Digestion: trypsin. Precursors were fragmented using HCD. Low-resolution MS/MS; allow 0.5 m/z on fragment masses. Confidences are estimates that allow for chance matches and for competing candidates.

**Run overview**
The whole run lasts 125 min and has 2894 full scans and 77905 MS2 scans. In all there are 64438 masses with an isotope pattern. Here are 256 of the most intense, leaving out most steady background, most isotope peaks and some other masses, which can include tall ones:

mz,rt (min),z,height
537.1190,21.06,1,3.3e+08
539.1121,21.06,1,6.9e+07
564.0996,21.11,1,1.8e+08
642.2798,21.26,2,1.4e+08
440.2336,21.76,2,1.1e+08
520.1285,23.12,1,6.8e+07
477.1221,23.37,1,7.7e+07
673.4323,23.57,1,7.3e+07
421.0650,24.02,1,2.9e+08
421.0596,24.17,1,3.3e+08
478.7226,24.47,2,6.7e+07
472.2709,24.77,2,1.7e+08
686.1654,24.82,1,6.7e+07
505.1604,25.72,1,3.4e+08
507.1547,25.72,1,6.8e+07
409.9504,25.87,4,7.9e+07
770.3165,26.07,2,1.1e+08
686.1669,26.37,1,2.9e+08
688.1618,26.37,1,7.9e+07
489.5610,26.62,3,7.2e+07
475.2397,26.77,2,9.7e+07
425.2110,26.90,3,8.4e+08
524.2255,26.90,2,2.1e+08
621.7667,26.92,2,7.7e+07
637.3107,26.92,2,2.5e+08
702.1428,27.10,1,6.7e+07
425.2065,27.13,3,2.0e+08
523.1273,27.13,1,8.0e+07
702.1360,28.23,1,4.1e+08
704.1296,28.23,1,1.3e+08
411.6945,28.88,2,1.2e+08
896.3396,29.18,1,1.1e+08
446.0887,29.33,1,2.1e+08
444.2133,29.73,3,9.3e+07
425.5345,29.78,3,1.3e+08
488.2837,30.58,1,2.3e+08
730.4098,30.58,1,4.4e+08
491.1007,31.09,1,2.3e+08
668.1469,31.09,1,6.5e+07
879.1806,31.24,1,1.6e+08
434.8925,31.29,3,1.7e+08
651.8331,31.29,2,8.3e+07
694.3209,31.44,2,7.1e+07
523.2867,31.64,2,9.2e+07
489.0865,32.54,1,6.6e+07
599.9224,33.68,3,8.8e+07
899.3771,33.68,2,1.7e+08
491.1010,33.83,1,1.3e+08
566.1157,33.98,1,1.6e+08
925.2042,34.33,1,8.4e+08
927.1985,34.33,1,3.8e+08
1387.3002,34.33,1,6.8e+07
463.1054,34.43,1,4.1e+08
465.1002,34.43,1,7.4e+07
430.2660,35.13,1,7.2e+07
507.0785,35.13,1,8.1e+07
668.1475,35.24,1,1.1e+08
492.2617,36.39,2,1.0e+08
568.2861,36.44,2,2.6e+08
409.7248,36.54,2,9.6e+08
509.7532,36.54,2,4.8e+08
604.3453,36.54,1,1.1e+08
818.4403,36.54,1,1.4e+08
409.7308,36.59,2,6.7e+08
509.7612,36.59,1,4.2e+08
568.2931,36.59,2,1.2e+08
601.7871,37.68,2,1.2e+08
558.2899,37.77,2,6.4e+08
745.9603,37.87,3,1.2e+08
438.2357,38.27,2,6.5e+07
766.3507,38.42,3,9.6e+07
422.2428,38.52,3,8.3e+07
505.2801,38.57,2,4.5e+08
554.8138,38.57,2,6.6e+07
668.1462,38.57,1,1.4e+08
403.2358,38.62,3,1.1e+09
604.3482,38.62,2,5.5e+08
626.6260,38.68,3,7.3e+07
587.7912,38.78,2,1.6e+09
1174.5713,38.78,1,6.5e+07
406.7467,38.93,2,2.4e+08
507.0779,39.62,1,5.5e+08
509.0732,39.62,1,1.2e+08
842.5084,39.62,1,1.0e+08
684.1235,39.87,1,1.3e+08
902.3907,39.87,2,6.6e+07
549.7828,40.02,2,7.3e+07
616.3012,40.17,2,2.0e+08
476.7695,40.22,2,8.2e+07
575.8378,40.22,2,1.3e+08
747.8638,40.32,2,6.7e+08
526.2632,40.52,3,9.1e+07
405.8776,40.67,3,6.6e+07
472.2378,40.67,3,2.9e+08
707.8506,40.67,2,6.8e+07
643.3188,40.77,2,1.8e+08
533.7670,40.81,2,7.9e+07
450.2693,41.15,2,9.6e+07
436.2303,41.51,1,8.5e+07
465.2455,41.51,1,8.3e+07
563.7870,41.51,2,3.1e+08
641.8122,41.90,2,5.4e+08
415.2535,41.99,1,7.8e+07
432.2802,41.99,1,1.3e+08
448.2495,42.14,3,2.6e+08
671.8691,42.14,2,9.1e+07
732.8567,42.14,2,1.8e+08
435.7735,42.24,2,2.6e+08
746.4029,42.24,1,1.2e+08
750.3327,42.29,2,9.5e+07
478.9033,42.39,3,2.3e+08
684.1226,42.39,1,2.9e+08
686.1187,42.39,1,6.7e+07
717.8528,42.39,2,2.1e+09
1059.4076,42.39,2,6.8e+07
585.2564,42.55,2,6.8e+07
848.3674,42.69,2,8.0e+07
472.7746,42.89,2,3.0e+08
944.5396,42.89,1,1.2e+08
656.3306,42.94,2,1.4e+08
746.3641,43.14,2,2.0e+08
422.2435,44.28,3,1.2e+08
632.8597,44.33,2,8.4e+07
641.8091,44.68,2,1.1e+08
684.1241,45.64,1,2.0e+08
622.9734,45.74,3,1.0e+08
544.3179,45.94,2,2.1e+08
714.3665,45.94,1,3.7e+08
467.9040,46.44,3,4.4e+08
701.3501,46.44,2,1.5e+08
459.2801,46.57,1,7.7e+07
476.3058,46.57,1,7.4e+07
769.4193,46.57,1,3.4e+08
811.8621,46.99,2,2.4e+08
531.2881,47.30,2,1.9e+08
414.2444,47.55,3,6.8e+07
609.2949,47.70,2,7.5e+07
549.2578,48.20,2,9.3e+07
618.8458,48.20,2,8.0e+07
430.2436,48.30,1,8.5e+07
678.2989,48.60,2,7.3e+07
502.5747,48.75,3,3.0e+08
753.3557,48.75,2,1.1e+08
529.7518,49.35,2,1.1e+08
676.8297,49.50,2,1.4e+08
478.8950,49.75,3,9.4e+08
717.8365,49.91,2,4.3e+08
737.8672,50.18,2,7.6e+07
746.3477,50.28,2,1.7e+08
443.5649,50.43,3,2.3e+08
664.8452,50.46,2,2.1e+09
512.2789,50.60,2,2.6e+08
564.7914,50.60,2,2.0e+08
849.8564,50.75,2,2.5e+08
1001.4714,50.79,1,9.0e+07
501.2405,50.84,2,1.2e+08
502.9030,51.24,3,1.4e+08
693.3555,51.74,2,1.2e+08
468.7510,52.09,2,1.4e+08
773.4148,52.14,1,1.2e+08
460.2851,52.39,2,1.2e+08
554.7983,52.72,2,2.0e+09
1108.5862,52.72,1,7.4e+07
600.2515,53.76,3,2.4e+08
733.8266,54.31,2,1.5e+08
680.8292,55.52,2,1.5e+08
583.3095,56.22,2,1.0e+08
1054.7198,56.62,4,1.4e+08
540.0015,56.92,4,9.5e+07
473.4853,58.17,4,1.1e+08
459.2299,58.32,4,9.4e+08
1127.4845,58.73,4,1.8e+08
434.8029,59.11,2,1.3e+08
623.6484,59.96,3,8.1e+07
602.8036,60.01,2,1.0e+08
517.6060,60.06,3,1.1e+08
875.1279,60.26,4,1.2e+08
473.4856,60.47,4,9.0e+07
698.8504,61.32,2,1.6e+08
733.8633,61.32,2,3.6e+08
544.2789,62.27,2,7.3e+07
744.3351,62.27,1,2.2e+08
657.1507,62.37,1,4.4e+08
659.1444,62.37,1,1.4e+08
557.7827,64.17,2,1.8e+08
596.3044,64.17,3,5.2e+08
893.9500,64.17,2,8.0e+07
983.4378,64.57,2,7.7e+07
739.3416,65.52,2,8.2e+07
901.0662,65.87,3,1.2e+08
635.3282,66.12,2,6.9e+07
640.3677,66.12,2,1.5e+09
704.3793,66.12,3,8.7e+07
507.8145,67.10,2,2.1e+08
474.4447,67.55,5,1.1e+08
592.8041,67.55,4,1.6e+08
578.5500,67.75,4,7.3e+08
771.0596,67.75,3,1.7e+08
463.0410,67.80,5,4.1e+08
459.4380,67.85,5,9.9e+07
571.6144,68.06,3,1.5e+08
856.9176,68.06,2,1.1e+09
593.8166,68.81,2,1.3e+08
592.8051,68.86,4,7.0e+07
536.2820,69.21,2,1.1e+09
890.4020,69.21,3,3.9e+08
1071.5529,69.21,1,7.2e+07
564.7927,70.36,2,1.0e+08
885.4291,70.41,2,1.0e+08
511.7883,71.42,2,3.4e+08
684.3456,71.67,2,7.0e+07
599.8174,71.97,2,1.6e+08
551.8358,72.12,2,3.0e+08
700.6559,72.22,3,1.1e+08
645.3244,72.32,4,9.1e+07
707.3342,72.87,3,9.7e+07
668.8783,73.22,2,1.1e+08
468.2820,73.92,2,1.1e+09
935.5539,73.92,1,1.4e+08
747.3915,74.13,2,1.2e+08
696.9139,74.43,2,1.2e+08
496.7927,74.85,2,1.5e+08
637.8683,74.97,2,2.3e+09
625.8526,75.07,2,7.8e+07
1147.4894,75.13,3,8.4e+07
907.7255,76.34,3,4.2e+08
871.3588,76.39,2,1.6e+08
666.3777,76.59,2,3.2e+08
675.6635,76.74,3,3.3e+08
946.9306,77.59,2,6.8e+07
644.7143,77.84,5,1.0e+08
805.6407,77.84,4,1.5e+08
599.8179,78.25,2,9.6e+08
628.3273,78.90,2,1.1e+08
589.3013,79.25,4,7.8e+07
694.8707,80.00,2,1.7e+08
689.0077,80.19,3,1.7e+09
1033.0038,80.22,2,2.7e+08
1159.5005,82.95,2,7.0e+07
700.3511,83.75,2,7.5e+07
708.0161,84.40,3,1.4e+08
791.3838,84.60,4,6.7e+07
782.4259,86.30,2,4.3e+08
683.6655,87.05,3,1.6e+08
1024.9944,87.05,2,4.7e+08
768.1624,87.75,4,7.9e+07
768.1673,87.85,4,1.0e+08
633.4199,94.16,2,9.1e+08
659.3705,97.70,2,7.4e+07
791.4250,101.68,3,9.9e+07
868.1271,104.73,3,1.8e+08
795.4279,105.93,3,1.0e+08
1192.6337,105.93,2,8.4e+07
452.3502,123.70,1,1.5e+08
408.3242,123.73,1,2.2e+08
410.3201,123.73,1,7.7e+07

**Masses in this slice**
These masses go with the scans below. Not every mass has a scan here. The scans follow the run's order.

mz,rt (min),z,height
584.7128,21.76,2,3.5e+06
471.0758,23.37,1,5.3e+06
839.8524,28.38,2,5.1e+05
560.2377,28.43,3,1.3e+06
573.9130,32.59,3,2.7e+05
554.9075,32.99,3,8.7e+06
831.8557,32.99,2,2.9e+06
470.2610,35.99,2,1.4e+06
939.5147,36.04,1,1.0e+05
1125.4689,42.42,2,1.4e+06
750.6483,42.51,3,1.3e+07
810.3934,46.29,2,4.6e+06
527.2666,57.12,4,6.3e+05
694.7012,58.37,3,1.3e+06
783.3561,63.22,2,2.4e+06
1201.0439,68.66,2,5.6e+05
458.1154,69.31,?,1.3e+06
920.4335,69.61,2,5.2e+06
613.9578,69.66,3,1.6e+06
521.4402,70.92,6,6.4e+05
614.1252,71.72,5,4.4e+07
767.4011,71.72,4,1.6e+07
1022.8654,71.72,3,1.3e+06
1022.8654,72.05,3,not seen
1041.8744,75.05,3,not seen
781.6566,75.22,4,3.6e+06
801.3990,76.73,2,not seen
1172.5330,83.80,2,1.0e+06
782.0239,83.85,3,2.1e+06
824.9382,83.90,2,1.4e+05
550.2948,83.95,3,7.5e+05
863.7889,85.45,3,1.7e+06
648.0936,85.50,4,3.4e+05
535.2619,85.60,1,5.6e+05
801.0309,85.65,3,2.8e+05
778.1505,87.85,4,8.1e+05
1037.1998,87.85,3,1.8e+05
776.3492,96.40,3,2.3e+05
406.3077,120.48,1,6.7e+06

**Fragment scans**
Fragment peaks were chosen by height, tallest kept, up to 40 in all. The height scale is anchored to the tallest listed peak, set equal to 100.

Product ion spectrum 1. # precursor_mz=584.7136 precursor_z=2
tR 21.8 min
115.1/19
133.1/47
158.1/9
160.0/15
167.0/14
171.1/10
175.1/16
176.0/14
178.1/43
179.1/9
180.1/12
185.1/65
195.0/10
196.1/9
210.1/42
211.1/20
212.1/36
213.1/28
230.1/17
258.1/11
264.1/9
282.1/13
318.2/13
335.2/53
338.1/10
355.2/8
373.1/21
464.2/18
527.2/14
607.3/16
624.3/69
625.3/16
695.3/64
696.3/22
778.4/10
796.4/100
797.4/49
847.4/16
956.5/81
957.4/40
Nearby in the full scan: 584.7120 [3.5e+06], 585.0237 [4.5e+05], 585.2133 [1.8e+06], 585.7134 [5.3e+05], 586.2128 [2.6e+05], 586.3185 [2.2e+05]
What each peak is: y1+ +R 175.1; y2+ +C[Carbamidomethyl] 335.2; y3+ +E 464.2; y4+ +C[Carbamidomethyl] 624.3; y5+ +A 695.3; y6+ +T 796.4; y7+ +C[Carbamidomethyl] 956.5; b3+ +DPC[Carbamidomethyl] 373.1; y1-NH3+ 158.1; y2-NH3+ 318.2; y4-NH3+ 607.3; y6-H2O+ 778.4; b2-H2O+ 195.0; b3-H2O+ 355.2; b5-H2O+ 527.2; a2+ 185.1; y4+ 13C 625.3; y5+ 13C 696.3; y6+ 13C 797.4; y7+ 13C 957.4
Proposed sequence: DPC[Carbamidomethyl]TAC[Carbamidomethyl]EC[Carbamidomethyl]R, probability 99%

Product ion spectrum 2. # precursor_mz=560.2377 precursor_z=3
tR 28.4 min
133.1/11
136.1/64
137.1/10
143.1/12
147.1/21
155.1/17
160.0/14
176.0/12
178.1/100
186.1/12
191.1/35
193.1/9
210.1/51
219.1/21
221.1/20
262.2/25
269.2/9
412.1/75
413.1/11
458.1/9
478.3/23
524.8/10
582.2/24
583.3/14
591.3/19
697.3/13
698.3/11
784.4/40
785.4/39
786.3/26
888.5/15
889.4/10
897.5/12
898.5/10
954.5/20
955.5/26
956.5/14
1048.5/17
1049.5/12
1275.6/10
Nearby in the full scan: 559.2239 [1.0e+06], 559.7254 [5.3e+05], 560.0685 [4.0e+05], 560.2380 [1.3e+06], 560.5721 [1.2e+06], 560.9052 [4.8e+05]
What each peak is: y1+ +K 147.1; y2+ +D 262.2; y4+ +SE 478.3; y5+ +L 591.3; y7+ +C[Carbamidomethyl]H 888.5; y8+ +C[Carbamidomethyl] 1048.5; y8++ 524.8; y11+ +GAV 1275.6; b2+ +M[Oxidation]A 219.1; a2+ 191.1; y7+ 13C 889.4; y8+ 13C 1049.5
Proposed sequence: M[Oxidation]ANAGAVC[Carbamidomethyl]C[Carbamidomethyl]HLSEDK, probability 99%

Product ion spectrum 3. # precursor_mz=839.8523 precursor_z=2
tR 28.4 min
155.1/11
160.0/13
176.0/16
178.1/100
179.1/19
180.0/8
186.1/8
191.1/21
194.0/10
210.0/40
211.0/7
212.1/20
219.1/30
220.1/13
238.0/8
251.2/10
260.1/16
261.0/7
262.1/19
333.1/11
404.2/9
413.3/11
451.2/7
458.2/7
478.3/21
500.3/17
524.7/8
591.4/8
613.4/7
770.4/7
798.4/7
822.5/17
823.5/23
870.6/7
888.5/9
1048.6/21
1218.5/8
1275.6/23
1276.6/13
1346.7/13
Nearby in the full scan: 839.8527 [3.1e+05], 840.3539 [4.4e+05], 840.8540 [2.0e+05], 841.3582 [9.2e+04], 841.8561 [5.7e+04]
Same neutral mass as scan 2, in a different charge state and at about the same time. Shared peaks include scan 2's b2+, y2+, y4+, y5+, y7+, y8+, y8++ and y11+.
What each peak is: y2+ +DK 262.1; y4+ +SE 478.3; y5+ +L 591.4; y7+ +C[Carbamidomethyl]H 888.5; y8+ +C[Carbamidomethyl] 1048.6; y8++ 524.7; y10+ +AV 1218.5; y11+ +G 1275.6; y12+ +A 1346.7; b2+ +M[Oxidation]A 219.1; b3+ +N 333.1; b4+ +A 404.2; y7-H2O+ 870.6; b7-H2O+ 613.4; a2+ 191.1; y11+ 13C 1276.6
Proposed sequence: M[Oxidation]ANAGAVC[Carbamidomethyl]C[Carbamidomethyl]HLSEDK, probability 99%

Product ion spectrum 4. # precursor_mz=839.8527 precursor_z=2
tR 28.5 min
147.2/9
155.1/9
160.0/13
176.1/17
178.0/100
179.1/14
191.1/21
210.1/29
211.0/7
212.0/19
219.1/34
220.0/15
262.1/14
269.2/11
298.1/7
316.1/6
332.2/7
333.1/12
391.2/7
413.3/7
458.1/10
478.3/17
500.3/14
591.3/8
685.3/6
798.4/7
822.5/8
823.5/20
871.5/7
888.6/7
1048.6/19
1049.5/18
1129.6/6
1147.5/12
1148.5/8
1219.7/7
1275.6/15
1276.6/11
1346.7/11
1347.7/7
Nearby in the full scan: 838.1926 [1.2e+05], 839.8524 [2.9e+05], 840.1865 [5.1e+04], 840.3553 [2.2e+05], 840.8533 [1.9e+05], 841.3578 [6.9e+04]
Same neutral mass as scan 2, at another charge and at about the same time. Shared peaks include scan 2's b2+, y1+, y2+, y4+, y5+, y7+, y8+ and y11+.
What each peak is: y1+ +K 147.2; y2+ +D 262.1; y3+ +E 391.2; y4+ +S 478.3; y5+ +L 591.3; y7+ +C[Carbamidomethyl]H 888.6; y8+ +C[Carbamidomethyl] 1048.6; y9+ +V 1147.5; y11+ +GA 1275.6; y12+ +A 1346.7; b2+ +M[Oxidation]A 219.1; b3+ +N 333.1; y7-NH3+ 871.5; y9-H2O+ 1129.6; b3-NH3+ 316.1; a2+ 191.1; y9+ 13C 1148.5; y11+ 13C 1276.6; y12+ 13C 1347.7
Proposed sequence: M[Oxidation]ANAGAVC[Carbamidomethyl]C[Carbamidomethyl]HLSEDK, probability 99%

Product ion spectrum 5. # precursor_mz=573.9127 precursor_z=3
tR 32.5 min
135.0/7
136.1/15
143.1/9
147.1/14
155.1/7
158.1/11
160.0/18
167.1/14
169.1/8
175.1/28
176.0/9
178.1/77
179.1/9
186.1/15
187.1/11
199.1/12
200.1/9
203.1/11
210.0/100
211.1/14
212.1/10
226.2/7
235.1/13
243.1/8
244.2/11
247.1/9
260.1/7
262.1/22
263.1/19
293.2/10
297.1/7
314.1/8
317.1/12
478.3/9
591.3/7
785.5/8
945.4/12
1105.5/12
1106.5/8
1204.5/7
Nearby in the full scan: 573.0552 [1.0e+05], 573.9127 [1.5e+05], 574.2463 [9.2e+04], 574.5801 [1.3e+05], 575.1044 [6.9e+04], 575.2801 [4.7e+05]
What each peak is: none
Proposed sequence: not identified

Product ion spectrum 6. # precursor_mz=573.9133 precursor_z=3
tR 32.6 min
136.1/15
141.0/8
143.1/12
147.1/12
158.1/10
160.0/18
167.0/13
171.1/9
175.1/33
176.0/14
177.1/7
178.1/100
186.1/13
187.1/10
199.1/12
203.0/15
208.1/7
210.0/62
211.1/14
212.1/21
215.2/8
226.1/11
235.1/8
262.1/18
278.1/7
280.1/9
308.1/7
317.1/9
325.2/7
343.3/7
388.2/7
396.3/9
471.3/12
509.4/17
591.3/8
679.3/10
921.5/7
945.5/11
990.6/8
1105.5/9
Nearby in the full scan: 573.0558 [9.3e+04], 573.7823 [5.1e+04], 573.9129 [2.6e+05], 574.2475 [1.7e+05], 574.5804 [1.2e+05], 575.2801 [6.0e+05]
Relative to scan 2, the neutral mass is about 41.03 Da heavier. The peaks in common include scan 2's y1+, y2+ and y5+.
What each peak is: y1+ +K 147.1; y2+ +D 262.1; y5+ +LSE 591.3; y8+ +C[Carbamidomethyl]C[Carbamidomethyl]H[Carbamidomethyl] 1105.5; b2+ +MA 203.0; b3+ +N 317.1; b7++ 308.1; a2+ 175.1
Proposed sequence: MANAGAVC[Carbamidomethyl]C[Carbamidomethyl]H[Carbamidomethyl]LSEDK, probability 70%

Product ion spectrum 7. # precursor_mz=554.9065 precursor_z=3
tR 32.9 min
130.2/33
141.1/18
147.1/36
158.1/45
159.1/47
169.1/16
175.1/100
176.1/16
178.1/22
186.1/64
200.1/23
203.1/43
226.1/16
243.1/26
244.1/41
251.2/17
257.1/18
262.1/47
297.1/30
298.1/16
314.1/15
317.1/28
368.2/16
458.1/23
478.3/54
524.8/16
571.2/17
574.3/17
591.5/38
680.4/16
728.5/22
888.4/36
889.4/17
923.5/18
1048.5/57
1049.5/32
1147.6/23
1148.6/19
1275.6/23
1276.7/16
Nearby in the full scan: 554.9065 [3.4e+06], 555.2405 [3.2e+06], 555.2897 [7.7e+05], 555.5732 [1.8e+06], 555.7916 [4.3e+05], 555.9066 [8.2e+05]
Compared with scan 3, the neutral mass is about 15.99 Da lighter. The peaks in common include that scan's y2+, y4+, y5+, y7+, y8+, y8++ and y11+. Shifted by that mass: that scan's b2+ to 203.1, b3+ to 317.1.
What each peak is: y1+ +K 147.1; y2+ +D 262.1; y4+ +SE 478.3; y5+ +L 591.5; y6+ +H 728.5; y7+ +C[Carbamidomethyl] 888.4; y7+++ 297.1; y8+ +C[Carbamidomethyl] 1048.5; y8++ 524.8; y9+ +V 1147.6; y11+ +GA 1275.6; b2+ +MA 203.1; b3+ +N 317.1; b3++ 159.1; y2-H2O+ 244.1; a2+ 175.1; y9++ or y5-NH3+ 574.3; y7+ 13C 889.4; y8+ 13C 1049.5; y9+ 13C 1148.6; y11+ 13C 1276.7
Proposed sequence: MANAGAVC[Carbamidomethyl]C[Carbamidomethyl]HLSEDK, probability 99%

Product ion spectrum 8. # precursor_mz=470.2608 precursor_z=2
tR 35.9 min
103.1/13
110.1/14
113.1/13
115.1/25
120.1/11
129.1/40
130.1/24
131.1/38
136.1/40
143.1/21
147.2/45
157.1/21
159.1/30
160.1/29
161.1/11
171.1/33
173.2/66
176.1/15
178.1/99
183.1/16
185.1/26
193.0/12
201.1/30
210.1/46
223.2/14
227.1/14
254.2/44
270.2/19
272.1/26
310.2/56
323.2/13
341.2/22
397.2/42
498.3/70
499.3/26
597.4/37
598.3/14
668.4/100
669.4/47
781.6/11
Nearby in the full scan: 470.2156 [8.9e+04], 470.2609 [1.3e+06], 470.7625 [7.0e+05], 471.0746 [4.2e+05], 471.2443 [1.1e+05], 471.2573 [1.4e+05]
What each peak is: y1+ +K 147.2; y2+ +Y 310.2; y3+ +S 397.2; y4+ +T 498.3; y5+ +V 597.4; y6+ +A 668.4; y7+ +L 781.6; b2+ +AS 159.1; b3+ +L 272.1; y1-H2O+ 129.1; b3-H2O+ 254.2; a2+ 131.1; imm Y 136.1; y4+ 13C 499.3; y5+ 13C 598.3; y6+ 13C 669.4
Proposed sequence: ASLAVTSYK, probability 99%

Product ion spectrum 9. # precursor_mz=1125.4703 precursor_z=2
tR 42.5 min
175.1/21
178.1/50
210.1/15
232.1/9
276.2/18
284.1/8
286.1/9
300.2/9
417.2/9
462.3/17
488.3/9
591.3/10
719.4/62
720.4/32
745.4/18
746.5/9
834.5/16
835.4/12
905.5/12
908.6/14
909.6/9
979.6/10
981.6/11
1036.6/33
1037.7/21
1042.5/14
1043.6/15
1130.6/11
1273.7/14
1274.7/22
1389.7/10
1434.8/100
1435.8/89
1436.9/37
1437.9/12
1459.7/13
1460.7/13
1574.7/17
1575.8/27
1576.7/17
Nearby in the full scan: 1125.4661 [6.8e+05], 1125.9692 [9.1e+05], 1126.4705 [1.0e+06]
What each peak is: y1+ +R 175.1; y2+ +T 276.2; y3+ +W 462.3; y4+ +E 591.3; y6+ +GA 719.4; y7+ +D 834.5; y8+ +A 905.5; y9+ +H 1042.5; y12+ +GSS 1273.7; y14+ +AD 1459.7; y15+ +D 1574.7; b4+ 417.2; y17-H2O++ 908.6; b3-H2O+ 284.1; y6+ 13C 720.4; y14+ 13C 1460.7
Proposed sequence: LSTDC[Carbamidomethyl]VDADGSSHADGAEWTR, probability 99%

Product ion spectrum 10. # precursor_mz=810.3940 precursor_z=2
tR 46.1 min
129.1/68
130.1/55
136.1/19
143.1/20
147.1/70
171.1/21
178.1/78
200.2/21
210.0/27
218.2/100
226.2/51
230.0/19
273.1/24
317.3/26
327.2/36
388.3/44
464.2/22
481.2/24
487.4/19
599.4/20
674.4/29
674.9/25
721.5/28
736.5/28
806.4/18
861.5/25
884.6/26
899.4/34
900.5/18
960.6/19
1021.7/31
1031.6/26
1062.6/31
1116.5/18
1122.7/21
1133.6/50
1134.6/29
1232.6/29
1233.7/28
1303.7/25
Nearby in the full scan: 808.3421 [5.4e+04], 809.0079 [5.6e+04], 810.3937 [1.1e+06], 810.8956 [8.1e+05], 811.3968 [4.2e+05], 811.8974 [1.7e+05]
What each peak is: y1+ +K 147.1; y2+ +A 218.2; y3+ +V 317.3; y4+ +A 388.3; y5+ +V 487.4; y7+ +YA 721.5; y8+ +Y 884.6; y9+ +H 1021.7; y10+ +T 1122.7; y12++ +PQ 674.4; b2+ +[Carbamyl]-DN 273.1; b5+ +PQT 599.4; b6+ +H 736.5; b7+ +Y 899.4; b8+ +Y 1062.6; b9+ +A 1133.6; b10+ +V 1232.6; b11+ +A 1303.7; y1-H2O+ 129.1; y2-H2O+ 200.2; b4-NH3+ 481.2; b9-NH3+ 1116.5; imm Y 136.1; b7+ 13C 900.5; b9+ 13C 1134.6
Proposed sequence: [Carbamyl]-DNPQTHYYAVAVAK, probability 80%

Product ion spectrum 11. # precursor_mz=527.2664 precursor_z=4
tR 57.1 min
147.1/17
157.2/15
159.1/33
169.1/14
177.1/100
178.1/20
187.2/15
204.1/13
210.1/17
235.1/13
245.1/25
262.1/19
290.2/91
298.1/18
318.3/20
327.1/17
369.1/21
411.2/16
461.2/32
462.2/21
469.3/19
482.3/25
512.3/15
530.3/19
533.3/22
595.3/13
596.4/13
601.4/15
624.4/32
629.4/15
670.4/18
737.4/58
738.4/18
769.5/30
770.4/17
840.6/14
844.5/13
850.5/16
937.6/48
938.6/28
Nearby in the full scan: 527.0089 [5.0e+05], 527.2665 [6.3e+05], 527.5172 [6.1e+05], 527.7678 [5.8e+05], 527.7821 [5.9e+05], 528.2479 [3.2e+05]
What each peak is: y1+ +K 147.1; y2+ +D 262.1; y5+ +ASL 533.3; y6+ +H 670.4; y7+ +V 769.5; y8+ +A 840.6; y9+ +P 937.6; y9++ 469.3; b4+ 482.3; b5+ +L 595.3; b5++ 298.1; b8++ +PND 461.2; y2-NH3+ 245.1; a2+ 157.2; y7+ 13C 770.4; y9+ 13C 938.6
Proposed sequence: LAC[Carbamidomethyl]HLPNDFTPAVHASLDK, probability 99%

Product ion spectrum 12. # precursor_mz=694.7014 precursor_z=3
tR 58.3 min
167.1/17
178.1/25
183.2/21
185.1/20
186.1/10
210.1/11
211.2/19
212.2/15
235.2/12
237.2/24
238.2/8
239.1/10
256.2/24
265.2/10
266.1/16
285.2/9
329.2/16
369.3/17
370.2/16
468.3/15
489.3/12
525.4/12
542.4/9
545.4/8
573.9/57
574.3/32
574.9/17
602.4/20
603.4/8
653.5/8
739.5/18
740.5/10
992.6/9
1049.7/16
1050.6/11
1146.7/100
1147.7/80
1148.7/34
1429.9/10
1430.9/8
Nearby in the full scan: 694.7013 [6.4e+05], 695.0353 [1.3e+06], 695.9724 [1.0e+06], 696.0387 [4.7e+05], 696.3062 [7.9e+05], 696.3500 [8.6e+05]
What each peak is: y3+ +PGR 329.2; y4+ +C[Carbamidomethyl] 489.3; y5+ +L 602.4; y6+ +H 739.5; y9+ +GPV 992.6; y10+ +G 1049.7; y11+ +P 1146.7; y11++ 573.9; y14+ +PSV 1429.9; b2+ +[Carbamidomethyl]-TP 256.2; b3+ +I 369.3; b3++ 185.1; b4+ +V 468.3; b6+ +GQ 653.5; b5+ or y10++ 525.4; y5+ 13C 603.4; y6+ 13C 740.5; y10+ 13C 1050.6; y14+ 13C 1430.9
Proposed sequence: [Carbamidomethyl]-TPIVGQPSVPGGPVHLC[Carbamidomethyl]PGR, probability 75%

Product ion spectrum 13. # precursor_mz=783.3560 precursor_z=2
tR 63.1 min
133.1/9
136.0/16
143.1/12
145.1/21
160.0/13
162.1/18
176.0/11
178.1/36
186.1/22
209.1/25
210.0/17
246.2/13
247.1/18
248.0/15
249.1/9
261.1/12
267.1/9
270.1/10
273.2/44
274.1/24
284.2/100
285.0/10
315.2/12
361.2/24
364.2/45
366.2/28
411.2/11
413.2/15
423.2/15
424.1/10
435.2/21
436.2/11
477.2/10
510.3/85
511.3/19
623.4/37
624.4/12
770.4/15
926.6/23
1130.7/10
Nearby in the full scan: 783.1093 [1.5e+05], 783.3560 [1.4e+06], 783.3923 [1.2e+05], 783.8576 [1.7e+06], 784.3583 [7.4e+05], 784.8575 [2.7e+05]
What each peak is: y3+ +HAG 284.2; y4+ +E 413.2; y5+ +P 510.3; y6+ +L 623.4; y7+ +F 770.4; y10+ +SC[Carbamidomethyl]I 1130.7; b2+ +SG 145.1; b3+ +Q 273.2; b4+ +Y 436.2; y3-NH3+ 267.1; imm Y 136.0; y5+ 13C 511.3; y6+ 13C 624.4
Proposed sequence: SGQYSC[Carbamidomethyl]IFLPEHAG, probability 99%

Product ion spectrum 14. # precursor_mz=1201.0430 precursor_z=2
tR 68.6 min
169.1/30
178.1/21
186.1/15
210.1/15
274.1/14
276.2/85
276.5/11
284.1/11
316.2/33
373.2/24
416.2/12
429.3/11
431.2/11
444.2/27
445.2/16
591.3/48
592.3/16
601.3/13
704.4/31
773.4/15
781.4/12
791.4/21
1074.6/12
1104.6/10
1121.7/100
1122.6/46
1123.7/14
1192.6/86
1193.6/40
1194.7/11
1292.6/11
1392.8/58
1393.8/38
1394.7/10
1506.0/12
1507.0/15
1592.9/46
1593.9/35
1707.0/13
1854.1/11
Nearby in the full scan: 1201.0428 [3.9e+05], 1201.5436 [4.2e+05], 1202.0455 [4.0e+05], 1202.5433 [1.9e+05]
What each peak is: y5+ 592.3; b3+ +C[Carbamidomethyl]DP 373.2; b4+ +A 444.2; b5+ +F 591.3; b6+ +L 704.4; b7+ +S 791.4; b10+ +ITV 1104.6; y3-NH3+ 431.2; b7-H2O+ 773.4; a4+ 416.2; b2+ or y2+ 276.2
Proposed sequence: C[Carbamidomethyl]DPAFLSITVAPENYMGSD[Carbamidomethyl]TR, probability 35%

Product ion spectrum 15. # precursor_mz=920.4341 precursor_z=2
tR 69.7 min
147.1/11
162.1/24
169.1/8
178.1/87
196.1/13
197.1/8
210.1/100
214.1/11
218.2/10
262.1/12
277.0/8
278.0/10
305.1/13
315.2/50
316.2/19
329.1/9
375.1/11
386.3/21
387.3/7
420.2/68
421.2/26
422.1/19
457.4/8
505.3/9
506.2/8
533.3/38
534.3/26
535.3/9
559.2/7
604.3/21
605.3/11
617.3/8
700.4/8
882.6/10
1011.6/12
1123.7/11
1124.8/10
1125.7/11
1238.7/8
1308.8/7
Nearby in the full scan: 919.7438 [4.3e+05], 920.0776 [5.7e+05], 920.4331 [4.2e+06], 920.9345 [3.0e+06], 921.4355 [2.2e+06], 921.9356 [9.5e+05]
What each peak is: y1+ +K 147.1; y2+ +A 218.2; y3+ +P 315.2; y4+ +A 386.3; y5+ +A 457.4; y6+ +C[Carbamidomethyl] 617.3; y10+ 1123.7; b2+ +[Carbamidomethyl]-SC[Carbamidomethyl] 305.1; b3+ +D 420.2; b4+ +L 533.3; b5+ +A 604.3; b6-NH3+ 700.4; a2+ 277.0; a4+ 505.3; y4+ 13C 387.3; b3+ 13C 421.2; b5+ 13C 605.3
Proposed sequence: [Carbamidomethyl]-SC[Carbamidomethyl]DLALLETYC[Carbamidomethyl]AAPAK, probability 90%

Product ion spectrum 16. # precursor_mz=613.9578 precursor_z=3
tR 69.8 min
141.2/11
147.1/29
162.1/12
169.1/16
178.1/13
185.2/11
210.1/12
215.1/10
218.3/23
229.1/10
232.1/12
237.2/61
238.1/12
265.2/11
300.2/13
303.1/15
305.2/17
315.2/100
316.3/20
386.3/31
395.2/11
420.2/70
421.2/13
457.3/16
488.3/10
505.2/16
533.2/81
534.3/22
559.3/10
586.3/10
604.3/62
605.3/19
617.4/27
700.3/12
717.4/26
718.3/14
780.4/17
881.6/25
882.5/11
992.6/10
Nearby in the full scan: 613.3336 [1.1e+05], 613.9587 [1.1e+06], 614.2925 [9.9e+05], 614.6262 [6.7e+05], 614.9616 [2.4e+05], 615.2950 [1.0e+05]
The same neutral mass as scan 15, in a different charge state and at about the same time. Recurring here: scan 15's b4+, b5+, y1+, y2+, y3+, y4+, y5+ and y6+.
What each peak is: y1+ +K 147.1; y2+ +A 218.3; y3+ +P 315.2; y4+ +A 386.3; y5+ +A 457.3; y6+ +C[Carbamidomethyl] 617.4; y7+ +Y 780.4; y8+ +T 881.6; b2+ +[Carbamidomethyl]-SC[Carbamidomethyl] 305.2; b3+ +D 420.2; b4+ +L 533.2; b5+ +A 604.3; b6+ +L 717.4; b5-H2O+ 586.3; a4+ 505.2; b3+ 13C 421.2; b4+ 13C 534.3; b5+ 13C 605.3; b6+ 13C 718.3; y8+ 13C 882.5
Proposed sequence: [Carbamidomethyl]-SC[Carbamidomethyl]DLALLETYC[Carbamidomethyl]AAPAK, probability 90%

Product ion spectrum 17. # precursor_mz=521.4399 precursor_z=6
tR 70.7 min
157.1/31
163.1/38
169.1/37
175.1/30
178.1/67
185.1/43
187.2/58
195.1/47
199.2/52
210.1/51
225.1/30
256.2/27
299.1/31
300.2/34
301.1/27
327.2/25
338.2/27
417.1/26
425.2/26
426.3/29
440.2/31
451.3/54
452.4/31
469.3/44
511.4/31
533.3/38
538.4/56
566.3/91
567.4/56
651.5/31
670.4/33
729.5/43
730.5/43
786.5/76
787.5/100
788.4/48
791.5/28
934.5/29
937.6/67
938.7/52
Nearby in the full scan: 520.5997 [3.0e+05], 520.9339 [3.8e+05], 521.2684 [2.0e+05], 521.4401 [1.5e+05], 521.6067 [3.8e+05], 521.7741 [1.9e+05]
What each peak is: y5+ 533.3; y6+ +H 670.4; y9+ +PAV 937.6; y21+++ 787.5; b4+ 451.3; b5+ +S 538.4; b6+ +L 651.5; a2+ 199.2; y9+ 13C 938.7
Proposed sequence: LLSHSLLVTLAC[Carbamidomethyl]H[Carbamidomethyl]HPSDFTPAVHASLDK, probability 10%; LLSHSLLVTLAC[Carbamidomethyl]HH[Carbamidomethyl]PSDFTPAVHASLDK, probability 10%; LLSH[Carbamidomethyl]SLLVTLAC[Carbamidomethyl]HHPSDFTPAVHASLDK, probability 10%; [Carbamidomethyl]-LLSHSLLVTLAC[Carbamidomethyl]HHPSDFTPAVHASLDK, probability 5%
These differ only in where the modification sits.

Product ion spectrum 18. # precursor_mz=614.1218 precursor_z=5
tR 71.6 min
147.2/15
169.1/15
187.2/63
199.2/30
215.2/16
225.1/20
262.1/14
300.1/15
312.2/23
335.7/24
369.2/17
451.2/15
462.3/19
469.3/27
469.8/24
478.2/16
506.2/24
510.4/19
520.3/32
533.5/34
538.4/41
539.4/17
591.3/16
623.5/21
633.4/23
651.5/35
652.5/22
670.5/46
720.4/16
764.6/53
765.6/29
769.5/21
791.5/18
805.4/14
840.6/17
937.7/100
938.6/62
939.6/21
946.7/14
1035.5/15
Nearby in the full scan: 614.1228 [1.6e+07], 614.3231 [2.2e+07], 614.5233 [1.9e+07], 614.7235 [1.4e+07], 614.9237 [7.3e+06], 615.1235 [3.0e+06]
What each peak is: y1+ +K 147.2; y2+ +D 262.1; y4+ +SL 462.3; y5+ +A 533.5; y6+ +H 670.5; y6++ 335.7; y7+ +V 769.5; y8+ +A 840.6; y9+ +P 937.7; y9++ 469.3; b4+ 451.2; b5+ +S 538.4; b6+ +L 651.5; b7+ +L 764.6; b6-H2O+ 633.4; b9-H2O+ 946.7; a6+ 623.5; b5+ 13C 539.4; b7+ 13C 765.6; y9+ 13C 938.6
Proposed sequence: LLSHSLLVTLAC[Carbamidomethyl]HHPSDFTPAVHASLDK, probability 99%

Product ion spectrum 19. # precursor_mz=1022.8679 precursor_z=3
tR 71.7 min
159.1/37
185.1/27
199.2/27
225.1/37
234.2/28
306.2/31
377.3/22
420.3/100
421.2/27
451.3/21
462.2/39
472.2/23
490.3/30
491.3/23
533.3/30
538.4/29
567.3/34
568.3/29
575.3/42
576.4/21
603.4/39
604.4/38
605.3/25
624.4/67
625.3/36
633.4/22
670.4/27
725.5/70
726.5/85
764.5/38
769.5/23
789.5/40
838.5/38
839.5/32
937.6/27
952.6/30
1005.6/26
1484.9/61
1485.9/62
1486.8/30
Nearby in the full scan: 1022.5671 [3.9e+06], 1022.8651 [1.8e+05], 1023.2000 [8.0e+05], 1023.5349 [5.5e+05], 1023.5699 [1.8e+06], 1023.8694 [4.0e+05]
The same neutral mass as scan 18, at another charge and at about the same time. Shared peaks include that scan's b4+, b5+, b7+, y4+, y5+, y6+, y7+ and y9+.
What each peak is: y4+ 462.2; y5+ +A 533.3; y6+ +H 670.4; y7+ +V 769.5; y9+ +PA 937.6; y14+ 1484.9; b4+ 451.3; b5+ +S 538.4; b7+ +LL 764.5; b11++ 575.3; b6-H2O+ 633.4; a2+ 199.2; y14+ 13C 1485.9
Proposed sequence: LLSHSLLVTLAC[Carbamidomethyl]HHPSDFTPAVHASLDK, probability 90%

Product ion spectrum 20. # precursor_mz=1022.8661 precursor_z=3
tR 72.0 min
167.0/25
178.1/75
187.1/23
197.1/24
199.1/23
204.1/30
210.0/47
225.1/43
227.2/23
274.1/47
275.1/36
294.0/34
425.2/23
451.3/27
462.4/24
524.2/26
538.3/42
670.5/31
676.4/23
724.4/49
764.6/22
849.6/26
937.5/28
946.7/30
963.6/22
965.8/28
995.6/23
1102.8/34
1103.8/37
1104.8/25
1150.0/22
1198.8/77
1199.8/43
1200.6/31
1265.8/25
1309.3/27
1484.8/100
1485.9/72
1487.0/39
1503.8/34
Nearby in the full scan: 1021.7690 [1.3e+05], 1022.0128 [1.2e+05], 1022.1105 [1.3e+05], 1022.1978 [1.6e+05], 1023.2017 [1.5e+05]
The same neutral mass as scan 18, in a different charge state and at about the same time. Recurring here: scan 18's b4+, b5+, b7+, y4+, y6+ and y9+.
What each peak is: y4+ 462.4; y6+ +HA 670.5; y9+ +PAV 937.5; y14+ 1484.8; y18++ 995.6; y20++ +TL 1102.8; b2+ +LL 227.2; b4+ +SH 451.3; b5+ +S 538.3; b7+ +LL 764.6; b21++ 1150.0; b9-H2O+ 946.7; a2+ 199.1; y14+ 13C 1485.9
Proposed sequence: LLSHSLLVTLAC[Carbamidomethyl]HHPSDFTPAVHASLDK, probability 90%

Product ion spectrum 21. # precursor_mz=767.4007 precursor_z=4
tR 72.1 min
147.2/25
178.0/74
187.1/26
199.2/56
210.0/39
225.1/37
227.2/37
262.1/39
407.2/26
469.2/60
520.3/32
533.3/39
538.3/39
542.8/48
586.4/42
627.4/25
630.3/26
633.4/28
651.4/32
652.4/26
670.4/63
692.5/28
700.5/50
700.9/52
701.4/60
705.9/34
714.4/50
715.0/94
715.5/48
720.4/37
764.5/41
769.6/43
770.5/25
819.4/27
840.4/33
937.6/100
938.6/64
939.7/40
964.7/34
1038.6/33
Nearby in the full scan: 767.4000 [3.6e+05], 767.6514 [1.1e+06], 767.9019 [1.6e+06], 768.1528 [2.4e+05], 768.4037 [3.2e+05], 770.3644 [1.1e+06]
Same neutral mass as scan 18, at another charge. Recurring here: that scan's b7+, y1+, y2+, y5+, y6+, y7+, y8+ and y9+.
What each peak is: y1+ +K 147.2; y2+ +D 262.1; y5+ +ASL 533.3; y6+ +H 670.4; y7+ +V 769.6; y8+ +A 840.4; y9+ +P 937.6; y10+ +T 1038.6; b2+ +LL 227.2; b5+ +SHS 538.3; b6+ +L 651.4; b7+ +L 764.5; b9+ +VT 964.7; b6-H2O+ 633.4; a2+ 199.2; y7+ 13C 770.5; y9+ 13C 938.6
Proposed sequence: LLSHSLLVTLAC[Carbamidomethyl]HHPSDFTPAVHASLDK, probability 90%

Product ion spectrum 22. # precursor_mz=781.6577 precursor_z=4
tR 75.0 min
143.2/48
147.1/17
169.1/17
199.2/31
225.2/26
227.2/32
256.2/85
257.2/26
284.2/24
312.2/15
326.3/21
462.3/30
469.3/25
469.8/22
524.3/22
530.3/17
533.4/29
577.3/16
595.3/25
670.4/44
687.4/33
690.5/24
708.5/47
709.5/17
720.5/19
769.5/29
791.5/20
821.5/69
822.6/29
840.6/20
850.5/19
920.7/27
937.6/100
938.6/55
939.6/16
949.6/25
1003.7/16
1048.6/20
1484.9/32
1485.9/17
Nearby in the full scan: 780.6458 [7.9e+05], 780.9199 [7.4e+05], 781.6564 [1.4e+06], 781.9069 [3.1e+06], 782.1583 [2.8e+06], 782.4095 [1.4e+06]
What each peak is: y1+ +K 147.1; y4+ +SLD 462.3; y5+ +A 533.4; y6+ +H 670.4; y7+ +V 769.5; y8+ +A 840.6; y9+ +P 937.6; y9++ 469.3; b2+ +[Carbamidomethyl]-LL 284.2; b5+ +SHS 595.3; b6+ +L 708.5; b7+ +L 821.5; b8+ +V 920.7; b5-H2O+ 577.3; b6-H2O+ 690.5; b9-H2O+ 1003.7; a1+ 143.2; a2+ 256.2; y14+ or b13-H2O+ 1484.9; b6+ 13C 709.5; y9+ 13C 938.6
Proposed sequence: [Carbamidomethyl]-LLSHSLLVTLAC[Carbamidomethyl]HHPSDFTPAVHASLDK, probability 25%; LLSH[Carbamidomethyl]SLLVTLAC[Carbamidomethyl]HHPSDFTPAVHASLDK, probability 10%
These differ only in where the modification sits.

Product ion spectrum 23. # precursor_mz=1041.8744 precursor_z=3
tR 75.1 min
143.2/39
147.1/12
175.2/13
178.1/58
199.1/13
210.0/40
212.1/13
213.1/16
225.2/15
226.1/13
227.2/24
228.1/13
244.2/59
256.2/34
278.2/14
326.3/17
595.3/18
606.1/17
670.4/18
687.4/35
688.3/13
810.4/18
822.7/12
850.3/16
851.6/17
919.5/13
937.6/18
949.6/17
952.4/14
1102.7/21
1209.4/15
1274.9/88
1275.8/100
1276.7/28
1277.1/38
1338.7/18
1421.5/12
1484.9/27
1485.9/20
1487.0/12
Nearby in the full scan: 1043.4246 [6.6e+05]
What each peak is: none
Proposed sequence: no reliable match

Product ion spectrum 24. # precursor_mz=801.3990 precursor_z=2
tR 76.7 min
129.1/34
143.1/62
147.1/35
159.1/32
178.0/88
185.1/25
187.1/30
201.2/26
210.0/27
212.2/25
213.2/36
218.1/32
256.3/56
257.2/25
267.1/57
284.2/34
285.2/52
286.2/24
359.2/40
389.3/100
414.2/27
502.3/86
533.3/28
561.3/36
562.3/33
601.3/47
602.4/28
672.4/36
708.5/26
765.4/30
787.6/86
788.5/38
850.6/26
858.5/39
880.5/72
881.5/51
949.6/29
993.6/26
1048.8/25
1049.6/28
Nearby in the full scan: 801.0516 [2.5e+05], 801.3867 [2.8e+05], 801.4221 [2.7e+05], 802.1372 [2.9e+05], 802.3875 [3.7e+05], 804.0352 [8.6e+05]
What each peak is: y1+ +K 147.1; y2+ +A 218.1; y4+ +GN 389.3; y5+ +L 502.3; y6+ +V 601.3; y7+ +A 672.4; y8+ +D 787.6; y9+ +A 858.5; b2+ +HF 285.2; y1-H2O+ 129.1; y2-NH3+ 201.2; b2-H2O+ 267.1; y8+ 13C 788.5
Proposed sequence: HFGDLSSADAVLGNAK, probability 99%

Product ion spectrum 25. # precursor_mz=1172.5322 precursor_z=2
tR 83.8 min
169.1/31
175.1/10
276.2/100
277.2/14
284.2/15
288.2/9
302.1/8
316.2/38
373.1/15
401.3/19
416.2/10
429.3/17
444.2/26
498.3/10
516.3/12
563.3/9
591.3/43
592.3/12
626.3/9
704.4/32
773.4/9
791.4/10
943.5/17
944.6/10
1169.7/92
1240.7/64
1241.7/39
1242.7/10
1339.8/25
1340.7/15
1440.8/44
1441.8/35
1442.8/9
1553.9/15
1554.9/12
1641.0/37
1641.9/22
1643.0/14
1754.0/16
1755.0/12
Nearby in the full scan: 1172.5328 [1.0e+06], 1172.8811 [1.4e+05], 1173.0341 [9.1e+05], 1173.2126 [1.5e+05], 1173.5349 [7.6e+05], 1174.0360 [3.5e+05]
What each peak is: y8+ 943.5; y10+ +PE 1169.7; y11+ +A 1240.7; y12+ +V 1339.8; y13+ +T 1440.8; y14+ +I 1553.9; y15+ +S 1641.0; y16+ +L 1754.0; b3+ +C[Carbamidomethyl]DP 373.1; b4+ +A 444.2; b5+ +F 591.3; b6+ +L 704.4; b7+ +S 791.4; b7-H2O+ 773.4; a4+ 416.2; a5+ 563.3; b2+ or y2+ 276.2; b5+ 13C 592.3; y8+ 13C 944.6; y11+ 13C 1241.7; y12+ 13C 1340.7; y13+ 13C 1441.8; y14+ 13C 1554.9; y15+ 13C 1641.9; y16+ 13C 1755.0
Proposed sequence: C[Carbamidomethyl]DPAFLSITVAPENYMGSDTR, probability 99%

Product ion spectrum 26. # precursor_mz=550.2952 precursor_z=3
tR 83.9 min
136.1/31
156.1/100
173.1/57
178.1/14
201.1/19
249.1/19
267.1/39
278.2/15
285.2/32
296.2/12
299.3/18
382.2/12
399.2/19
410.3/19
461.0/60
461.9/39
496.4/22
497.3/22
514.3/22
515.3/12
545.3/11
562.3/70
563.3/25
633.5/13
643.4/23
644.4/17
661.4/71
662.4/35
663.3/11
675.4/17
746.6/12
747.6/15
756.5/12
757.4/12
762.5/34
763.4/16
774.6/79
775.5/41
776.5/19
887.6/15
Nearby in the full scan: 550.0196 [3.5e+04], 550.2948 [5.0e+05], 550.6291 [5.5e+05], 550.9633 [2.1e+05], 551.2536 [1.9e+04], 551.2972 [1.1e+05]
What each peak is: y1+ +H 156.1; y2+ +E 285.2; y3+ +N 399.2; y4+ +Y 562.3; y5+ +I 675.4; y6+ +S 762.5; b3+ +KGI 299.3; b5+ +QS 514.3; b6+ +F 661.4; b7+ +L 774.6; b8+ +L 887.6; b13++ 747.6; y3-NH3+ 382.2; y4-NH3+ 545.3; b4-NH3+ 410.3; b5-H2O+ 496.4; b5-NH3+ 497.3; b6-H2O+ 643.4; b7-H2O+ 756.5; imm Y 136.1; y4+ 13C 563.3; b6+ 13C 662.4; y6+ 13C 763.4; b7+ 13C 775.5
Proposed sequence: KGIQSFLLSIYNEH, probability 99%

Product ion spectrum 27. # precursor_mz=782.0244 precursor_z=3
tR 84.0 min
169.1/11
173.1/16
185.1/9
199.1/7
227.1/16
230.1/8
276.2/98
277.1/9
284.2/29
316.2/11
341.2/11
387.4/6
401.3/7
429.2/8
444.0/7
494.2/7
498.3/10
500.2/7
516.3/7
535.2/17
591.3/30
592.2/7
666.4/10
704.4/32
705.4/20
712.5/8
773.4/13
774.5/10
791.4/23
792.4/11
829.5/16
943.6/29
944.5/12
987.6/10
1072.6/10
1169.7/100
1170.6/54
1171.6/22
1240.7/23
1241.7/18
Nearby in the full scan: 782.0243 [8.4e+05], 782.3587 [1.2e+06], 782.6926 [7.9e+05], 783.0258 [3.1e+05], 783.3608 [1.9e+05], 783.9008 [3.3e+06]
The same neutral mass as scan 25, in a different charge state and at about the same time. The peaks in common include scan 25's b5+, b6+, b7+, y8+, y10+ and y11+.
What each peak is: y5+ 535.2; y6+ +M 666.4; y7+ +Y 829.5; y8+ +N 943.6; y9+ +E 1072.6; y10+ +P 1169.7; y11+ +A 1240.7; b5+ 591.3; b6+ +L 704.4; b7+ +S 791.4; b7-H2O+ 773.4; b9-H2O+ 987.6; y2+ or b2+ 276.2; b5+ 13C 592.2; b7+ 13C 792.4; y8+ 13C 944.5; y10+ 13C 1170.6; y11+ 13C 1241.7
Proposed sequence: C[Carbamidomethyl]DPAFLSITVAPENYMGSDTR, probability 99%

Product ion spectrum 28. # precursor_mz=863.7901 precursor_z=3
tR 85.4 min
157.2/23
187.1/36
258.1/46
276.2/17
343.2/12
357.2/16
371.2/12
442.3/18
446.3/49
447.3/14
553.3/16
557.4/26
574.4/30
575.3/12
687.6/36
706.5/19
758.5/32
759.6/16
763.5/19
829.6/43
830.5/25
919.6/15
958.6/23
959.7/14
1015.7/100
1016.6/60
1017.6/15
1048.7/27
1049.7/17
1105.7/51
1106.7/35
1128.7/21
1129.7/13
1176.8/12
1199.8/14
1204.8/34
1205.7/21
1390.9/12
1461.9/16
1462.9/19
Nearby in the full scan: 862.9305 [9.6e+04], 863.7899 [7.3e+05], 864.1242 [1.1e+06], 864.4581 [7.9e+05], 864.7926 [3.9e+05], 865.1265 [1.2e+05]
What each peak is: y2+ +EK 276.2; y4+ +GI 446.3; y5+ +Q 574.4; y6+ +I 687.6; y7+ +A 758.5; y8+ +A 829.6; y9+ +E 958.6; y10+ +G 1015.7; y11+ +L 1128.7; y12+ +A 1199.8; b2+ +VG 157.2; b4+ +EA 357.2; b7+ +IVH 706.5; b8+ +G 763.5; b10+ +VG 919.6; b11+ +E 1048.7; b12+ +G 1105.7; b12++ 553.3; b13+ +V 1204.8; b15+ +GE 1390.9; b16+ +A 1461.9; y5-NH3+ 557.4; a3+ 258.1; a5+ 442.3; a13+ 1176.8; y4+ 13C 447.3; y5+ 13C 575.3; y7+ 13C 759.6; y8+ 13C 830.5; y9+ 13C 959.7; y10+ 13C 1016.6; b11+ 13C 1049.7; b12+ 13C 1106.7; y11+ 13C 1129.7; b13+ 13C 1205.7
Proposed sequence: VGEAIVHGVGEGVGEALGEAAIQGIEK, probability 99%

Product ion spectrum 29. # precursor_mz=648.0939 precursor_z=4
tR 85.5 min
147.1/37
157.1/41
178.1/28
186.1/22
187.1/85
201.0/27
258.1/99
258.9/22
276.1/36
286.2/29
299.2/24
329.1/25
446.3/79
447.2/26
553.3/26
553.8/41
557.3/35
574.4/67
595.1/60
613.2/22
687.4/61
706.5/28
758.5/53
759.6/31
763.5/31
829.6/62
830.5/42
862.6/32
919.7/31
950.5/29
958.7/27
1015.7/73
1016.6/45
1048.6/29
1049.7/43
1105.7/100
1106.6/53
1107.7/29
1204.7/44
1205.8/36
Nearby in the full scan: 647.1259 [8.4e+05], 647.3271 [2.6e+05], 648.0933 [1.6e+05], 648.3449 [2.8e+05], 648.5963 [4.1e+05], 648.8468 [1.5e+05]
Same neutral mass as scan 28, at another charge and at about the same time. Shared peaks include that scan's y2+, y4+, y5+, y6+, y7+, y8+, y9+ and y10+.
What each peak is: y1+ +K 147.1; y2+ +E 276.1; y4+ +GI 446.3; y5+ +Q 574.4; y6+ +I 687.4; y7+ +A 758.5; y8+ +A 829.6; y9+ +E 958.7; y10+ +G 1015.7; b2+ +VG 157.1; b3+ +E 286.2; b7+ 706.5; b8+ +G 763.5; b9+ +V 862.6; b10+ +G 919.7; b11+ +E 1048.6; b12+ +G 1105.7; b12++ 553.3; b13+ +V 1204.7; y4+ 13C 447.2; y7+ 13C 759.6; y8+ 13C 830.5; y10+ 13C 1016.6; b12+ 13C 1106.6; b13+ 13C 1205.8
Proposed sequence: VGEAIVHGVGEGVGEALGEAAIQGIEK, probability 99%

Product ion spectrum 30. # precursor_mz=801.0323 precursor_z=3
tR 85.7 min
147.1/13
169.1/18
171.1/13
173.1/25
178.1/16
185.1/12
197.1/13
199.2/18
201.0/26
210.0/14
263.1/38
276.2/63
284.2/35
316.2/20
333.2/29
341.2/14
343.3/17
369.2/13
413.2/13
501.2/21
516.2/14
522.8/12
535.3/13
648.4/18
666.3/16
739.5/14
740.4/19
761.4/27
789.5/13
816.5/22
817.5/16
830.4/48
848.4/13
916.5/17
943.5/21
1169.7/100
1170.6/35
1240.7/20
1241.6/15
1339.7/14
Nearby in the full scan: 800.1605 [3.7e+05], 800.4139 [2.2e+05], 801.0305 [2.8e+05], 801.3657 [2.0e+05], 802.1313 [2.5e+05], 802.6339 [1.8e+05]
Against scan 27, this peptide measures about 57.02 Da heavier. The peaks in common include scan 27's y5+, y6+, y8+, y10+ and y11+. Shifted by that mass: scan 27's b5+ to 648.4, b6+ to 761.4, b7+ to 848.4.
What each peak is: y2+ +TR 276.2; y5+ +GSD 535.3; y6+ +M 666.3; y8+ +NY 943.5; y10+ +PE 1169.7; y11+ +A 1240.7; y12+ +V 1339.7; b2+ +[Carbamidomethyl]-C[Carbamidomethyl]D 333.2; b4+ +PA 501.2; b5+ +F 648.4; b6+ +L 761.4; b7+ +S 848.4; b3-NH3+ 413.2; b7-H2O+ 830.4; y10+ 13C 1170.6; y11+ 13C 1241.6
Proposed sequence: [Carbamidomethyl]-C[Carbamidomethyl]DPAFLSITVAPENYMGSDTR, probability 60%; C[Carbamidomethyl]D[Carbamidomethyl]PAFLSITVAPENYMGSDTR, probability 15%
These differ only in where the modification sits.

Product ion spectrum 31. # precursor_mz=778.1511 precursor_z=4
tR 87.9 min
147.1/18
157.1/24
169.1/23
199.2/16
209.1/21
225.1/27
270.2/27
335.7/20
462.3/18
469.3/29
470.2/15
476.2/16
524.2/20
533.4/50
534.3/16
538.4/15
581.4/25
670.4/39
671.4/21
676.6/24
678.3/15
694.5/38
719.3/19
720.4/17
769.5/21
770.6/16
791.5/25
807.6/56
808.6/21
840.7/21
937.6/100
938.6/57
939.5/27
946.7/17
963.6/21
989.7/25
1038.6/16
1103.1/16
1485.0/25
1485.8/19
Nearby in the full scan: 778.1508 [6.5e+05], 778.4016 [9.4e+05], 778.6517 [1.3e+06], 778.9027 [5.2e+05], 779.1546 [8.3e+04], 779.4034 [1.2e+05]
Compared with scan 19, this peptide measures about 42.99 Da heavier. Shared peaks include scan 19's y4+, y5+, y6+, y7+, y9+ and y14+. Shifted by that mass: that scan's b5+ to 581.4, b7+ to 807.6.
What each peak is: y1+ +K 147.1; y4+ +SLD 462.3; y5+ +A 533.4; y6+ +H 670.4; y6++ 335.7; y7+ +V 769.5; y8+ +A 840.7; y9+ +P 937.6; y9++ 469.3; y10+ +T 1038.6; y14+ 1485.0; b1+ +[Carbamyl]-L 157.1; b2+ +L 270.2; b5+ +SHS 581.4; b6+ +L 694.5; b7+ +L 807.6; b9-H2O+ 989.7; b12++ or b6-H2O+ 676.6; y5+ 13C 534.3; y6+ 13C 671.4; b7+ 13C 808.6; y9+ 13C 938.6; y14+ 13C 1485.8
Proposed sequence: [Carbamyl]-LLSHSLLVTLAC[Carbamidomethyl]HHPSDFTPAVHASLDK, probability 90%

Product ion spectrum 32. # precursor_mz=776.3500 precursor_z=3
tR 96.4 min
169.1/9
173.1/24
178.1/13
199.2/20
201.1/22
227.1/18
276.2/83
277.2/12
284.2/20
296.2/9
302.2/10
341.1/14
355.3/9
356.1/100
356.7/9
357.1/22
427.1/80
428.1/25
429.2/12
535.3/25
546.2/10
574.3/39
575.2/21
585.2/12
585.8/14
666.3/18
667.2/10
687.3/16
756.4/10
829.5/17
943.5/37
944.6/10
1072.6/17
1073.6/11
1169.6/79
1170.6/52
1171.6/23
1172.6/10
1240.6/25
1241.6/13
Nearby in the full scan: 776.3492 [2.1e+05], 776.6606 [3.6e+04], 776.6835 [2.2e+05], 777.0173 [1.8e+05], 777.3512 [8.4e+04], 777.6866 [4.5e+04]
Compared with scan 25, the neutral mass is about 17.02 Da lighter. The peaks in common include that scan's y8+, y10+ and y11+. Moved by the same mass: that scan's b3+ to 356.1, b4+ to 427.1, b5+ to 574.3, b6+ to 687.3.
What each peak is: y2+ +TR 276.2; y5+ +GSD 535.3; y6+ +M 666.3; y7+ +Y 829.5; y8+ +N 943.5; y9+ +E 1072.6; y10+ +P 1169.6; y10++ 585.2; y11+ +A 1240.6; b3+ +C[Pyro-carbamidomethyl]DP 356.1; b4+ +A 427.1; b5+ +F 574.3; b6+ +L 687.3; b7-H2O+ 756.4; b4+ 13C 428.1; y6+ 13C 667.2; y8+ 13C 944.6; y9+ 13C 1073.6; y10+ 13C 1170.6; y11+ 13C 1241.6
Proposed sequence: C[Pyro-carbamidomethyl]DPAFLSITVAPENYMGSDTR, probability 70%

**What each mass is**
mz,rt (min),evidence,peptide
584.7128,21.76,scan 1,DPC[Carbamidomethyl]TAC[Carbamidomethyl]EC[Carbamidomethyl]R
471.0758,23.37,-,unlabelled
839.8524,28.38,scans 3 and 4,M[Oxidation]ANAGAVC[Carbamidomethyl]C[Carbamidomethyl]HLSEDK
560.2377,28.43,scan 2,M[Oxidation]ANAGAVC[Carbamidomethyl]C[Carbamidomethyl]HLSEDK
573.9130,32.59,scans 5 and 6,MANAGAVC[Carbamidomethyl]C[Carbamidomethyl]H[Carbamidomethyl]LSEDK (uncertain)
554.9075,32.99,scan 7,MANAGAVC[Carbamidomethyl]C[Carbamidomethyl]HLSEDK
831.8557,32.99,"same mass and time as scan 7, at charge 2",MANAGAVC[Carbamidomethyl]C[Carbamidomethyl]HLSEDK
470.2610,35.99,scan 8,ASLAVTSYK
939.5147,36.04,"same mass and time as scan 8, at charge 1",ASLAVTSYK
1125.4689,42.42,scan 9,LSTDC[Carbamidomethyl]VDADGSSHADGAEWTR
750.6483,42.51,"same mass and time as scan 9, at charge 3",LSTDC[Carbamidomethyl]VDADGSSHADGAEWTR
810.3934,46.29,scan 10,[Carbamyl]-DNPQTHYYAVAVAK (uncertain)
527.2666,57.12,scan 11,LAC[Carbamidomethyl]HLPNDFTPAVHASLDK
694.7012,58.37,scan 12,[Carbamidomethyl]-TPIVGQPSVPGGPVHLC[Carbamidomethyl]PGR (uncertain)
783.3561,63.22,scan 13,SGQYSC[Carbamidomethyl]IFLPEHAG
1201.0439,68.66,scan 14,C[Carbamidomethyl]DPAFLSITVAPENYMGSD[Carbamidomethyl]TR (only a guess)
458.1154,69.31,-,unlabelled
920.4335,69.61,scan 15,[Carbamidomethyl]-SC[Carbamidomethyl]DLALLETYC[Carbamidomethyl]AAPAK
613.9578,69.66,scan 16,[Carbamidomethyl]-SC[Carbamidomethyl]DLALLETYC[Carbamidomethyl]AAPAK
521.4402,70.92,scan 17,LLSHSLLVTLAC[Carbamidomethyl]H[Carbamidomethyl]HPSDFTPAVHASLDK (only a guess)
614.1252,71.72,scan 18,LLSHSLLVTLAC[Carbamidomethyl]HHPSDFTPAVHASLDK
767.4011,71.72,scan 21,LLSHSLLVTLAC[Carbamidomethyl]HHPSDFTPAVHASLDK
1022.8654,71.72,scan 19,LLSHSLLVTLAC[Carbamidomethyl]HHPSDFTPAVHASLDK
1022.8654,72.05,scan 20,LLSHSLLVTLAC[Carbamidomethyl]HHPSDFTPAVHASLDK
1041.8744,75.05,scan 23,unlabelled
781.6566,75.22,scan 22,[Carbamidomethyl]-LLSHSLLVTLAC[Carbamidomethyl]HHPSDFTPAVHASLDK (only a guess)
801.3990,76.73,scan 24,HFGDLSSADAVLGNAK
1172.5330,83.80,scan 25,C[Carbamidomethyl]DPAFLSITVAPENYMGSDTR
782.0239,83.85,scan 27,C[Carbamidomethyl]DPAFLSITVAPENYMGSDTR
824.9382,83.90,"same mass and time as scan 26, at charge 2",KGIQSFLLSIYNEH
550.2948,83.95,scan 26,KGIQSFLLSIYNEH
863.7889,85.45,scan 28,VGEAIVHGVGEGVGEALGEAAIQGIEK
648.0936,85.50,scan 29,VGEAIVHGVGEGVGEALGEAAIQGIEK
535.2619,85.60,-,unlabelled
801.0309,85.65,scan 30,[Carbamidomethyl]-C[Carbamidomethyl]DPAFLSITVAPENYMGSDTR (uncertain)
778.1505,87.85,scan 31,[Carbamyl]-LLSHSLLVTLAC[Carbamidomethyl]HHPSDFTPAVHASLDK
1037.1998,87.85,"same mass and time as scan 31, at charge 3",[Carbamyl]-LLSHSLLVTLAC[Carbamidomethyl]HHPSDFTPAVHASLDK
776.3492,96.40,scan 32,C[Pyro-carbamidomethyl]DPAFLSITVAPENYMGSDTR (uncertain)
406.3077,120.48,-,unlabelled